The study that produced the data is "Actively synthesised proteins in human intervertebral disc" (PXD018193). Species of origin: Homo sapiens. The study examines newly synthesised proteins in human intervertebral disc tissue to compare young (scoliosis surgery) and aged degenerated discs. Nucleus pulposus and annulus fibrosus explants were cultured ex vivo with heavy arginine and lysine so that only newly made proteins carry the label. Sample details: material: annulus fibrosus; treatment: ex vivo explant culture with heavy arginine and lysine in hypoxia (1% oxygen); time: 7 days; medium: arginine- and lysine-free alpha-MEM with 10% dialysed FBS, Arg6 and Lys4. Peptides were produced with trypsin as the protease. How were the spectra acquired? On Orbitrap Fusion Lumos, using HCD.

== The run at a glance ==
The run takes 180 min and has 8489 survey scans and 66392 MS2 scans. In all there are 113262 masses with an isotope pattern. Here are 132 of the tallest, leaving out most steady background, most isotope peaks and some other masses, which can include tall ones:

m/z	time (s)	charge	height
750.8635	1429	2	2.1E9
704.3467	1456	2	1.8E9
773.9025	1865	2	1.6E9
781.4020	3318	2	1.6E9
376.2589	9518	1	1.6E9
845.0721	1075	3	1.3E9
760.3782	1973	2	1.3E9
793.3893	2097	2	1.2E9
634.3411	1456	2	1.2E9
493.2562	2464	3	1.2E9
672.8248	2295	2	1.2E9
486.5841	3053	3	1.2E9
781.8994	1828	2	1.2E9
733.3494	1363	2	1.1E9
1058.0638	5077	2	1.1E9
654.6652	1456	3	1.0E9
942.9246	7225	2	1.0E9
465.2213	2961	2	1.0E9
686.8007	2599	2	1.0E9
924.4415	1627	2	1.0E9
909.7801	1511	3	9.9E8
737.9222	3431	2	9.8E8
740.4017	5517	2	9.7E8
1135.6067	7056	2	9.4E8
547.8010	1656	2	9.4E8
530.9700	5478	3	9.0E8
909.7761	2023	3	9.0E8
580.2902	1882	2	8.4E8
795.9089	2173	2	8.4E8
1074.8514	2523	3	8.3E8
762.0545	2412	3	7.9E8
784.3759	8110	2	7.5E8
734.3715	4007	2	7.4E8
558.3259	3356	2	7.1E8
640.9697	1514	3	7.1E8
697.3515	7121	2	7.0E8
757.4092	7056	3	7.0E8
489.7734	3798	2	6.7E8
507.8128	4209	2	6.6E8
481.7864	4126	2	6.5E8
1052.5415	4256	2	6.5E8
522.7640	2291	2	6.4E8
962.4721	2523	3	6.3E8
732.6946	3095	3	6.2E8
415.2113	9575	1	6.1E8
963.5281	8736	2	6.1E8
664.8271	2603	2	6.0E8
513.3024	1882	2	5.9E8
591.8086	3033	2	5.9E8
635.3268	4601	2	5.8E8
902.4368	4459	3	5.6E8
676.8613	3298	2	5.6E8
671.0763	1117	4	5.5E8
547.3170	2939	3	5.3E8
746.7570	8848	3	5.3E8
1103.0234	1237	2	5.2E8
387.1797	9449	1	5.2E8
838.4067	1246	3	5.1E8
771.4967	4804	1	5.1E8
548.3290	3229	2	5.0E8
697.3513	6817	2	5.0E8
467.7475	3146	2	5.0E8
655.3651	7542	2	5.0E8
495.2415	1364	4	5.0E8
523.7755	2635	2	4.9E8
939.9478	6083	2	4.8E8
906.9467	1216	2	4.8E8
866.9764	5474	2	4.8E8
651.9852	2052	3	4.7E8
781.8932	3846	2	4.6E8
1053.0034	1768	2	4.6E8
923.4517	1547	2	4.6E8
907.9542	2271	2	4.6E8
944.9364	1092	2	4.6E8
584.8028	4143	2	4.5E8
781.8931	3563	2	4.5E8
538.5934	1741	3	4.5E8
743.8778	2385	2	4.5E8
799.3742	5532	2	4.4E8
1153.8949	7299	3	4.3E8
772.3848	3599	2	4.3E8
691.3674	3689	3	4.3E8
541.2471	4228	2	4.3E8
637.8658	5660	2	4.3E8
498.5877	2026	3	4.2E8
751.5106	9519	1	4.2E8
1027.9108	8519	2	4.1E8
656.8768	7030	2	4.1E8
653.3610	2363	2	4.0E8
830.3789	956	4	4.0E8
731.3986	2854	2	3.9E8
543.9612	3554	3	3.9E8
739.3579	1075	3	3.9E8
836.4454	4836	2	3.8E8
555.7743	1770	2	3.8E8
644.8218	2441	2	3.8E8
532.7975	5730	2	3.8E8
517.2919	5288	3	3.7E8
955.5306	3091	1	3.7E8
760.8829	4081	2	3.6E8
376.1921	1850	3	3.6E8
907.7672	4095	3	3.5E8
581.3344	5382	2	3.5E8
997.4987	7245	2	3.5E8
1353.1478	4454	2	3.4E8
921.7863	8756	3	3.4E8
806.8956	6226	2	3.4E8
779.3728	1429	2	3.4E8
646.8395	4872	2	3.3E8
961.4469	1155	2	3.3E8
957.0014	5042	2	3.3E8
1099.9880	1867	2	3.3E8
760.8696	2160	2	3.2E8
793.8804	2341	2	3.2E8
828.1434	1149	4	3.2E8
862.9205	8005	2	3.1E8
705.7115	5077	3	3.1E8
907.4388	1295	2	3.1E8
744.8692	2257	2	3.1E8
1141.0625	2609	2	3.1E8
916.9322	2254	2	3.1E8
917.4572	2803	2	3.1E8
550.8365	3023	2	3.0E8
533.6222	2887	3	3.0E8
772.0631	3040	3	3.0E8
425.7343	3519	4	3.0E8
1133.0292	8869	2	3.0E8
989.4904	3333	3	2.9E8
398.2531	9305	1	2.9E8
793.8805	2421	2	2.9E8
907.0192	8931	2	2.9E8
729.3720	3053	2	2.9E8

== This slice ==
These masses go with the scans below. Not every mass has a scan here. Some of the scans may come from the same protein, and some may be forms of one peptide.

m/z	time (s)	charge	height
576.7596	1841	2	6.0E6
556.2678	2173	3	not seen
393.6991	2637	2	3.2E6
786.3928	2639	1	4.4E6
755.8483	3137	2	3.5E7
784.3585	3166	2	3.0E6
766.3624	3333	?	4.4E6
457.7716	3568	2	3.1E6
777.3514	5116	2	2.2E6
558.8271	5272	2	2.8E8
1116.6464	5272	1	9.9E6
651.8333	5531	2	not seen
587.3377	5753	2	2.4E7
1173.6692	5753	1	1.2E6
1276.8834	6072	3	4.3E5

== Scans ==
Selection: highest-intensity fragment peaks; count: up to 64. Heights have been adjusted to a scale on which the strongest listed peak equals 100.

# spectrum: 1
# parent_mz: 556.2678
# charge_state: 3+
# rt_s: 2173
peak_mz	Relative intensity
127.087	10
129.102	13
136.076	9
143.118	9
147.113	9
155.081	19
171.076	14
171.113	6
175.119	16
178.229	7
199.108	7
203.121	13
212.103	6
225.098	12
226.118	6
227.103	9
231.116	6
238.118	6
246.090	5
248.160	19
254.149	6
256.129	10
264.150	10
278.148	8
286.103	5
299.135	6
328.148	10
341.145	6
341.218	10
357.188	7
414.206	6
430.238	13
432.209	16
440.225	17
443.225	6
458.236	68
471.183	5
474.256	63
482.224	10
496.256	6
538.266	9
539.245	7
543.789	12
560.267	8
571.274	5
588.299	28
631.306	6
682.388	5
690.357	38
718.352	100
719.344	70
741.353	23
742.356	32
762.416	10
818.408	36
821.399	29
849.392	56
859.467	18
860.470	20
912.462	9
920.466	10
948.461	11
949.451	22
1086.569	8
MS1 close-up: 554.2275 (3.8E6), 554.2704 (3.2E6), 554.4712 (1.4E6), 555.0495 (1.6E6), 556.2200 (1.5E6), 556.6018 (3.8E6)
Peak annotations: 147.11: y1, 248.16: y2, 474.26: y4, 588.30: y5, 719.34: y6, 818.41: y7, 949.45: y8, 357.19: b3, 458.24: b4, 278.15: b5++, 718.35: b6, 849.39: b7, 948.46: b8, 129.10: y1-H2O, 571.27: y5-NH3, 440.23: b4-H2O, 538.27: b5-NH3, 430.24: a4, 690.36: a6, 821.40: a7, 920.47: a8, 171.11: internal TP-CO, 199.11: internal TP, 203.12: internal MV-CO, 212.10: internal NP, 227.10: internal PE, 231.12: internal MV, 246.09: internal MN, 328.15: internal ETP, 341.15: internal NPE, 136.08: imm(Y)
Possible peptides:
* RAETPYMVMNPETK	99%
From: Cartilage intermediate layer protein 1 (CILP, O75339)

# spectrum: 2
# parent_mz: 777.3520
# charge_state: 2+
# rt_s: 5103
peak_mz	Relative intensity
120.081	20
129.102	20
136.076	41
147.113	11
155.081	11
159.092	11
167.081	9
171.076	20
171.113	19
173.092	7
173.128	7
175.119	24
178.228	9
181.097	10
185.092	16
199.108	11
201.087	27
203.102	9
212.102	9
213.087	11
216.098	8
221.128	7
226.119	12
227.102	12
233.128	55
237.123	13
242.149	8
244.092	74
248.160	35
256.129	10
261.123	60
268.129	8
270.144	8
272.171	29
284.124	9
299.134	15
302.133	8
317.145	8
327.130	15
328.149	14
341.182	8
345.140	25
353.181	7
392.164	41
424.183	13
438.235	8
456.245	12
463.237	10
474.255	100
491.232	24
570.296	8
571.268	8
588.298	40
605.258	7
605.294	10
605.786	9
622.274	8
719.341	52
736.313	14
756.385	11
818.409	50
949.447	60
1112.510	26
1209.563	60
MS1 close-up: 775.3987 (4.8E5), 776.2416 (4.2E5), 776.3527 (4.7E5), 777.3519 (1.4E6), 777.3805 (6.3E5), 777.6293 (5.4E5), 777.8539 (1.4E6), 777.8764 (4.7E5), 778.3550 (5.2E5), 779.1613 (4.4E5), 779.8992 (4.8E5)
Against scan 1, the neutral mass is about 113.09 Da lighter. Shared peaks include scan 1's y1, y2, y4, y5, y6, y7 and y8. Shifted by that mass: that scan's b3 to 244.09 (b2 here), b4 to 345.14 (b3 here), b6 to 605.26 (b5 here).
Peak annotations: 147.11: y1, 248.16: y2, 474.26: y4, 588.30: y5, 719.34: y6, 818.41: y7, 949.45: y8, 1112.51: y9, 1209.56: y10, 244.09: b2, 345.14: b3, 605.26: b5, 129.10: y1-H2O, 456.25: y4-H2O, 571.27: y5-NH3, 327.13: b3-H2O, 424.18: b4-H2O, 216.10: a2, 317.15: a3, 171.11: internal TP-CO, 181.10: internal TP-H2O, 199.11: internal TP, 212.10: internal NP, 227.10: internal PE, 233.13: internal PY-CO, 261.12: internal PY, 328.15: internal ETP, 392.16: internal PYM, 491.23: internal PYMV, 622.27: internal PYMVM, 736.31: internal PYMVMN, 136.08: imm(Y)
Possible peptides:
* (carb)-AETPYMVMNPETK	85%
* something unlisted	15%
From: Cartilage intermediate layer protein 1 (CILP, O75339)

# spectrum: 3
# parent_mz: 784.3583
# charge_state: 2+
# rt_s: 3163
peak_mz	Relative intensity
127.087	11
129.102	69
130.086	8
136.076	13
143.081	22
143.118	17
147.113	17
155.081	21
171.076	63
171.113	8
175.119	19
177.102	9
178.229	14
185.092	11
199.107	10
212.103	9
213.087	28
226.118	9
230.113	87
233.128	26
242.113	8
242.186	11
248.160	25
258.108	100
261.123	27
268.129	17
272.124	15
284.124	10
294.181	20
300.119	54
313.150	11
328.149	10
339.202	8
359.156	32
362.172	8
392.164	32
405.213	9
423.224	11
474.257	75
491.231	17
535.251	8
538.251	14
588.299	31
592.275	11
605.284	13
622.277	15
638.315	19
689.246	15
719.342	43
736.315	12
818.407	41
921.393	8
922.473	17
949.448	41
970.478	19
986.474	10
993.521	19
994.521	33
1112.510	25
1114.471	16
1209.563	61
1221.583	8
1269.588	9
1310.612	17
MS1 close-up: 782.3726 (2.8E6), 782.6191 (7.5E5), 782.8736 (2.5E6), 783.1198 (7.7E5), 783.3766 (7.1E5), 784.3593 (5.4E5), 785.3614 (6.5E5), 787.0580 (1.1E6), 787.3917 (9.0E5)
Against scan 2, the neutral mass is about 14.01 Da heavier. Recurring here: scan 2's y2, y4, y5, y6, y7, y8, y9 and y10. Moved by the same mass: that scan's b2 to 258.11, b3 to 359.16.
Peak annotations: 147.11: y1, 248.16: y2, 474.26: y4, 588.30: y5, 719.34: y6, 818.41: y7, 949.45: y8, 1112.51: y9, 1209.56: y10, 605.28: y10++, 1310.61: y11, 258.11: b2, 359.16: b3, 129.10: y1-H2O, 130.09: y1-NH3, 230.11: a2, 171.11: internal TP-CO, 199.11: internal TP, 212.10: internal NP, 233.13: internal PY-CO, 261.12: internal PY, 328.15: internal ETP, 362.17: internal TPY, 392.16: internal PYM, 491.23: internal PYMV, 736.32: internal PYMVMN, 136.08: imm(Y)
Possible peptides:
* (cam)-AETPYMVMNPETK	60%
* AE(cam)TPYMVMNPETK	10%
* something unlisted	30%
Too few site-determining ions to place the modification firmly.
From: Cartilage intermediate layer protein 1 (CILP, O75339), if the peptide is right

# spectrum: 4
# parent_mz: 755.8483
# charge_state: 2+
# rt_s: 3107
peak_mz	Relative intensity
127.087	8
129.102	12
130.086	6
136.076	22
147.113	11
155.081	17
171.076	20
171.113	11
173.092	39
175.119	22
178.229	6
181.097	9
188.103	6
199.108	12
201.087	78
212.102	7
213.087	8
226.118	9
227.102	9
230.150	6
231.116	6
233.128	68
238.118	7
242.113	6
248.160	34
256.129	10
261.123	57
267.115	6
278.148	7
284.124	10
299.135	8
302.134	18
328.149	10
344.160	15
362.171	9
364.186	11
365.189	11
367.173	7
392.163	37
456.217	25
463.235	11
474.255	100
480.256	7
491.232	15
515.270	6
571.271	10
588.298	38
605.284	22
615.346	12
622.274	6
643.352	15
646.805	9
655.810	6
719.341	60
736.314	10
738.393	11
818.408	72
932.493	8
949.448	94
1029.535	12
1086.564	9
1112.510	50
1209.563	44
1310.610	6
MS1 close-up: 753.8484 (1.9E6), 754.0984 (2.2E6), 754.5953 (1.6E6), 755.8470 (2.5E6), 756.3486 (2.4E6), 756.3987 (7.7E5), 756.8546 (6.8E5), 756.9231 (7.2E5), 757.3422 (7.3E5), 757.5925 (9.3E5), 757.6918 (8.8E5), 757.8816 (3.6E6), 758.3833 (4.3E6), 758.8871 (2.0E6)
Compared with scan 2, this peptide measures about 43.01 Da lighter. Recurring here: that scan's y2, y4, y5, y6, y7, y8, y9 and y10. Moved by the same mass: that scan's b2 to 201.09, b3 to 302.13.
Peak annotations: 147.11: y1, 248.16: y2, 474.26: y4, 588.30: y5, 719.34: y6, 818.41: y7, 949.45: y8, 1112.51: y9, 1209.56: y10, 605.28: y10++, 1310.61: y11, 655.81: y11++, 201.09: b2, 302.13: b3, 129.10: y1-H2O, 130.09: y1-NH3, 230.15: y2-H2O, 571.27: y5-NH3, 646.81: y11-H2O++, 284.12: b3-H2O, 173.09: a2, 171.11: internal TP-CO, 181.10: internal TP-H2O, 199.11: internal TP, 212.10: internal NP, 227.10: internal PE, 231.12: internal MV, 233.13: internal PY-CO, 261.12: internal PY, 328.15: internal ETP, 344.16: internal TPY-H2O, 362.17: internal TPY, 392.16: internal PYM, 491.23: internal PYMV, 622.27: internal PYMVM, 736.31: internal PYMVMN, 136.08: imm(Y)
Possible peptides:
* AETPYMVMNPETK	99%
From: Cartilage intermediate layer protein 1 (CILP, O75339)

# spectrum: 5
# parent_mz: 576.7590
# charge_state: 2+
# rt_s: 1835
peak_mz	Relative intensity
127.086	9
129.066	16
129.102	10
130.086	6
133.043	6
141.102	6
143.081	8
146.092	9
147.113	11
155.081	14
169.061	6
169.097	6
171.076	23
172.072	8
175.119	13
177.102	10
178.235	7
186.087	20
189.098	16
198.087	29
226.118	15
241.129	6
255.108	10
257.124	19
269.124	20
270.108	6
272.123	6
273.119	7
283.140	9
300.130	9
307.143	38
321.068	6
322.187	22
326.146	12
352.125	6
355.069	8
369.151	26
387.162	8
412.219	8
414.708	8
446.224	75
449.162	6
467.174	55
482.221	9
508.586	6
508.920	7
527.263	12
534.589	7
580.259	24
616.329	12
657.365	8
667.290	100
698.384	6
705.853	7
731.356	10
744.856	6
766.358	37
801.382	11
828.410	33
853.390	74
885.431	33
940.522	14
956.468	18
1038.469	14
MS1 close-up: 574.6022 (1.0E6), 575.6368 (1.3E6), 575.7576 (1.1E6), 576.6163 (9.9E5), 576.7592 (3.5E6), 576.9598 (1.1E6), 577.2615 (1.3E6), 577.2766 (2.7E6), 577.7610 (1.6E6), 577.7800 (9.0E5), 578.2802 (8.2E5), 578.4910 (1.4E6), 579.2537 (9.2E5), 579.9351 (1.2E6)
Peak annotations: 147.11: y1, 307.14: y2, 467.17: y3, 580.26: y4, 667.29: y5, 766.36: y6, 853.39: y7, 1038.47: y9, 172.07: b2, 300.13: b3, 387.16: b4, 129.10: y1-H2O, 130.09: y1-NH3, 449.16: y3-H2O, 482.22: y8-H2O++, 369.15: b4-H2O, 255.11: internal GQS-H2O, 273.12: internal GQS, 133.04: imm(C(cam))
Possible peptides:
* (carb)-AGQSVSLC(cam)C(cam)K	85%
* something unlisted	15%
From: Cartilage intermediate layer protein 1 (CILP, O75339)

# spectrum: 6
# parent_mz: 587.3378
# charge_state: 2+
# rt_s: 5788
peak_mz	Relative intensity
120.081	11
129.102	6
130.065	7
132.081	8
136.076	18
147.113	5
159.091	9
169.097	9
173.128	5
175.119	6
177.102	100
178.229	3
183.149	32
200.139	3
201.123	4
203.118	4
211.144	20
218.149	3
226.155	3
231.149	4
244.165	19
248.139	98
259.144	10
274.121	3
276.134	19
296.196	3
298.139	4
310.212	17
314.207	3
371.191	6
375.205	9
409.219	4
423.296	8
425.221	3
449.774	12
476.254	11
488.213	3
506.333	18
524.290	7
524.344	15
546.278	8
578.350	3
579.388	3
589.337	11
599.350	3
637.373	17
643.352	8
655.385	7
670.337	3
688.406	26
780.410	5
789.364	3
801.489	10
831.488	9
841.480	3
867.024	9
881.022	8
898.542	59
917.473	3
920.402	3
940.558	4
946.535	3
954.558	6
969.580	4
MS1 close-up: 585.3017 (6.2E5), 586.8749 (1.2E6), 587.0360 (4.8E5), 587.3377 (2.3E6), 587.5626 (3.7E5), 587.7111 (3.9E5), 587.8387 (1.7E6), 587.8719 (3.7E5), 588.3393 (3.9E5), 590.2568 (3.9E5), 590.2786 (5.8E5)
Peak annotations: 147.11: y1, 244.17: y2, 375.21: y3, 476.25: y4, 589.34: y5, 688.41: y6, 801.49: y7, 898.54: y8, 449.77: y8++, 969.58: y9, 276.13: b2, 129.10: y1-H2O, 226.16: y2-H2O, 177.10: a1, 248.14: a2, 169.10: internal AP, 183.15: internal PI-CO, 211.14: internal PI, 296.20: internal VLT-H2O, 310.21: internal PIV, 314.21: internal VLT, 423.30: internal PIVL, 524.34: internal PIVLT, 655.39: internal PIVLTM, 120.08: imm(F)
Possible peptides:
* (cam)-FAPIVLTMPK	85%
* something unlisted	15%
From: Cartilage intermediate layer protein 1 (CILP, O75339)

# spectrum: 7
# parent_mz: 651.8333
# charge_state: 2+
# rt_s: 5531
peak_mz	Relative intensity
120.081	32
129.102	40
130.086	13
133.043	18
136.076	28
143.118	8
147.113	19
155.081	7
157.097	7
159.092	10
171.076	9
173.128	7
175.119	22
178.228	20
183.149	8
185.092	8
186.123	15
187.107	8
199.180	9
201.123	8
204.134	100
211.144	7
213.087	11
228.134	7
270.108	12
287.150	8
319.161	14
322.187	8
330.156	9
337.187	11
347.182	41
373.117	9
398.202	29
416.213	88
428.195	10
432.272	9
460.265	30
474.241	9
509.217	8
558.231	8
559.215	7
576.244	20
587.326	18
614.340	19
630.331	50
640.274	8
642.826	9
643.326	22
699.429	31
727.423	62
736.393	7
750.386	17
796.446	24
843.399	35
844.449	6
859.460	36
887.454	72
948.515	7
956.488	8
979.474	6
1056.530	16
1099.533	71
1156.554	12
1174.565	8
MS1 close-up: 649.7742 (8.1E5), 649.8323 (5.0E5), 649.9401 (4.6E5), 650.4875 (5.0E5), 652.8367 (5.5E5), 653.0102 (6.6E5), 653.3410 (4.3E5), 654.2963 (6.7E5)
Peak annotations: 147.11: y1, 204.13: y2, 319.16: y3, 416.21: y4, 576.24: y5, 843.40: y8, 956.49: y9, 347.18: b2, 460.27: b3, 614.34: b5, 727.42: b6, 887.45: b7, 1099.53: b9, 1156.55: b10, 129.10: y1-H2O, 130.09: y1-NH3, 186.12: y2-H2O, 187.11: y2-NH3, 398.20: y4-H2O, 558.23: y5-H2O, 559.22: y5-NH3, 330.16: b2-NH3, 432.27: a3, 699.43: a6, 859.46: a7, 642.83: parent-H2O++, 643.33: parent-NH3++, 155.08: internal PG, 183.15: internal IP-CO, 185.09: internal PD-CO, 211.14: internal IP, 213.09: internal PD, 270.11: internal PDG, 373.12: internal C(cam)PD, 428.20: internal PGLC(cam), 640.27: internal PGLC(cam)PD, 120.08: imm(F), 133.04: imm(C(cam))
Possible peptides:
* (carb)-FRIPGLC(cam)PDGK	90%
From: Cartilage intermediate layer protein 1 (CILP, O75339)

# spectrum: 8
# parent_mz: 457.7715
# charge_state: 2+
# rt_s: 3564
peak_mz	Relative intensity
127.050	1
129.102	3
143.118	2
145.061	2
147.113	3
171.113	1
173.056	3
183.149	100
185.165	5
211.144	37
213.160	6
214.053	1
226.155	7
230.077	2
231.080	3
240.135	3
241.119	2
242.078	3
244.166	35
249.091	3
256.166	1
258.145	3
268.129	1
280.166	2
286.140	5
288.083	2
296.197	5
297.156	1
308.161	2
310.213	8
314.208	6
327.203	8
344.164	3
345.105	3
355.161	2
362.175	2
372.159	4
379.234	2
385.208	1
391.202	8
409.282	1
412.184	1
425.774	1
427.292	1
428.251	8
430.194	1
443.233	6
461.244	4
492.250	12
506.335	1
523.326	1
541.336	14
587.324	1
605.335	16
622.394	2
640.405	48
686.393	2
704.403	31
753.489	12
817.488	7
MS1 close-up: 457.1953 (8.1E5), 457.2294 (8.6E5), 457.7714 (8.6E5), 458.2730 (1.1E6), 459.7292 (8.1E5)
Peak annotations: 147.11: y1, 244.17: y2, 391.20: y3, 492.25: y4, 605.34: y5, 704.40: y6, 817.49: y7, 211.14: b2, 310.21: b3, 129.10: y1-H2O, 226.16: y2-H2O, 327.20: y3-CH4SO, 428.25: y4-CH4SO, 541.34: y5-CH4SO, 587.32: y5-H2O, 640.41: y6-CH4SO, 686.39: y6-H2O, 753.49: y7-CH4SO, 506.34: b5-H2O, 183.15: a2, 425.77: parent-CH4SO++, 185.17: internal IV-CO, 213.16: internal IV, 231.08: internal TM(ox)-H2O, 249.09: internal TM(ox), 296.20: internal VLT-H2O, 314.21: internal VLT, 344.16: internal LTM(ox)-H2O, 362.18: internal LTM(ox), 427.29: internal IVLT, 461.24: internal VLTM(ox)
Possible peptides:
* PIVLTM(ox)PK	99%
From: Cartilage intermediate layer protein 1 (CILP, O75339)

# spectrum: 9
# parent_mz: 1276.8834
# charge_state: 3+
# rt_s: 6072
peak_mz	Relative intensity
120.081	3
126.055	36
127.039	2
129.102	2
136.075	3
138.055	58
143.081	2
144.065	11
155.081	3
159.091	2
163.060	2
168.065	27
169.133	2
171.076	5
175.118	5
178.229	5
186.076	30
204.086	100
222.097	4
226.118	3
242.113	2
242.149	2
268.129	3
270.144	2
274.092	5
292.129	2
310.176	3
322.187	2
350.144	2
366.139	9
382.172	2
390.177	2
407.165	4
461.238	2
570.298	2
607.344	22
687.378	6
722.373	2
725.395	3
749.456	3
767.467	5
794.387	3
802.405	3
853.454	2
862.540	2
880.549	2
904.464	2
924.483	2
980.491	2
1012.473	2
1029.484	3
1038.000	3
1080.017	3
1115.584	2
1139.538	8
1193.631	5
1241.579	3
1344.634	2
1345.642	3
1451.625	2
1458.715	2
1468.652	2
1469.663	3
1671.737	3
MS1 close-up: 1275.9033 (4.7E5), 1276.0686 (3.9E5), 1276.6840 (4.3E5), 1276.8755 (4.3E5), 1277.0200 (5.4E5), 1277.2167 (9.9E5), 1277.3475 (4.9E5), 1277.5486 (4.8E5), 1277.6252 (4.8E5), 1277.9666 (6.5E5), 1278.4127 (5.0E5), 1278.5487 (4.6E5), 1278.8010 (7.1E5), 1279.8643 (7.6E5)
Peak annotations: 310.18: y2, 607.34: y5, 722.37: y6, 1468.65: b11, 129.10: y1-H2O, 1451.63: b11-NH3, 138.06: ox HexNAc fragment, 144.07: ox HexNAc fragment, 168.07: ox HexNAc-2H2O, 186.08: ox HexNAc-H2O, 204.09: ox HexNAc, 274.09: ox NeuAc-H2O, 366.14: ox HexHexNAc, 1038.00: Y0++, 1139.54: Y1++, 461.24: internal PSLY, 120.08: imm(F), 136.08: imm(Y), 159.09: imm(W), 1469.66: b11 iso1
Possible peptides:
* YFWYHN(HexNAc4Hex4NeuAc1)DTLLDPSLYK picked at isotope +2	90%
From: Cartilage intermediate layer protein 1 (CILP, O75339)

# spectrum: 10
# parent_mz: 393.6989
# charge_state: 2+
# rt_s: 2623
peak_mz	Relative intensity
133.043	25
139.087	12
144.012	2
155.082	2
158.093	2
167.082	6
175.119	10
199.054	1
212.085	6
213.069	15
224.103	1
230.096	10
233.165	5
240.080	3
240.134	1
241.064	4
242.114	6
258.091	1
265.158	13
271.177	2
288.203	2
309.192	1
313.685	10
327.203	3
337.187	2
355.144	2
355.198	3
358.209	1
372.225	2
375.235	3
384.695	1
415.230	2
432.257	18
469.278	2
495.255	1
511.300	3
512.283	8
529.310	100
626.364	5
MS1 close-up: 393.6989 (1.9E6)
Peak annotations: 175.12: y1, 288.20: y2, 375.24: y3, 432.26: y4, 529.31: y5, 265.16: y5++, 626.36: y6, 313.69: y6++, 258.09: b2, 355.14: b3, 158.09: y1-NH3, 271.18: y2-NH3, 358.21: y3-NH3, 415.23: y4-NH3, 511.30: y5-H2O, 512.28: y5-NH3, 240.08: b2-H2O, 133.04: a1, 230.10: a2, 384.70: parent-H2O++, 155.08: internal PG, 224.10: internal PGS-H2O, 242.11: internal PGS, 355.20: internal PGSL
Possible peptides:
* C(cam)PPGSLR	99%
From: Cartilage intermediate layer protein 1 (CILP, O75339)

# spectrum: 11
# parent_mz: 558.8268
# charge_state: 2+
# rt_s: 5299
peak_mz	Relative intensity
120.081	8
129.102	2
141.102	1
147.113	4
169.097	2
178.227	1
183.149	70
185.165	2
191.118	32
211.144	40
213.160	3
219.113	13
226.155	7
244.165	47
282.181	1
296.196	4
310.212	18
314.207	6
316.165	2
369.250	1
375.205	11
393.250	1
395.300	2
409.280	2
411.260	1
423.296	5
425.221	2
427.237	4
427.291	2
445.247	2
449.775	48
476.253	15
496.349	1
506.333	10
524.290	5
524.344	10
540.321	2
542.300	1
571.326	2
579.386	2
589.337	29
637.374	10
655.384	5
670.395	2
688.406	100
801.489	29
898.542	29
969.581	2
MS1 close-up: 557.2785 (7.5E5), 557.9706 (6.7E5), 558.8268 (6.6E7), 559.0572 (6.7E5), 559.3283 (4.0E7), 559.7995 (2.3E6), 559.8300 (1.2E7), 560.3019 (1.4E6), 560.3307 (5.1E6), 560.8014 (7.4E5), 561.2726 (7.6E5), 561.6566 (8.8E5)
Against scan 6, this peptide measures about 57.02 Da lighter. Shared peaks include that scan's y3, y4, y5, y6, y7, y8, y8++ and y9. Shifted by that mass: scan 6's b2 to 219.11.
Peak annotations: 147.11: y1, 244.17: y2, 375.21: y3, 476.25: y4, 589.34: y5, 688.41: y6, 801.49: y7, 898.54: y8, 449.78: y8++, 969.58: y9, 219.11: b2, 316.17: b3, 129.10: y1-H2O, 226.16: y2-H2O, 571.33: y5-H2O, 670.40: y6-H2O, 191.12: a2, 141.10: internal AP-CO, 169.10: internal AP, 183.15: internal PI-CO, 185.17: internal IV-CO, 211.14: internal PI, 213.16: internal IV, 282.18: internal API, 296.20: internal VLT-H2O, 310.21: internal PIV, 314.21: internal VLT, 423.30: internal PIVL, 427.29: internal IVLT, 445.25: internal VLTM, 524.34: internal PIVLT, 655.38: internal PIVLTM, 120.08: imm(F)
Possible peptides:
* FAPIVLTMPK	99%
From: Cartilage intermediate layer protein 1 (CILP, O75339)

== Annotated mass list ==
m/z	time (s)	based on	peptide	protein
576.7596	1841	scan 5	(carb)-AGQSVSLC(cam)C(cam)K	CILP
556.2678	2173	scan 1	RAETPYMVMNPETK	CILP
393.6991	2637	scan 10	C(cam)PPGSLR	CILP
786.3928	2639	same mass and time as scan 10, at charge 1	C(cam)PPGSLR	CILP
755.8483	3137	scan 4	AETPYMVMNPETK	CILP
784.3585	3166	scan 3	(cam)-AETPYMVMNPETK (uncertain)	CILP, if the peptide is right
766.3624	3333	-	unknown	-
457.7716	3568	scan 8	PIVLTM(ox)PK	CILP
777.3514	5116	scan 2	(carb)-AETPYMVMNPETK	CILP
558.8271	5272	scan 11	FAPIVLTMPK	CILP
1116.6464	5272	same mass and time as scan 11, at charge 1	FAPIVLTMPK	CILP
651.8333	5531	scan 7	(carb)-FRIPGLC(cam)PDGK	CILP
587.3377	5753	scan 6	(cam)-FAPIVLTMPK	CILP
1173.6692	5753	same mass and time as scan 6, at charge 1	(cam)-FAPIVLTMPK	CILP
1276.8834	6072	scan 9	YFWYHN(HexNAc4Hex4NeuAc1)DTLLDPSLYK picked at isotope +2	CILP

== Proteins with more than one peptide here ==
- Scans 1, 2, 4, 5, 6, 7, 8, 9, 10 and 11: 8 peptides of Cartilage intermediate layer protein 1 (CILP, O75339). These scans cover residues 139-145, 262-272, 282-291, 305-318, 322-331 and 341-356 of its 1184 residues. Scan 3 may belong here too.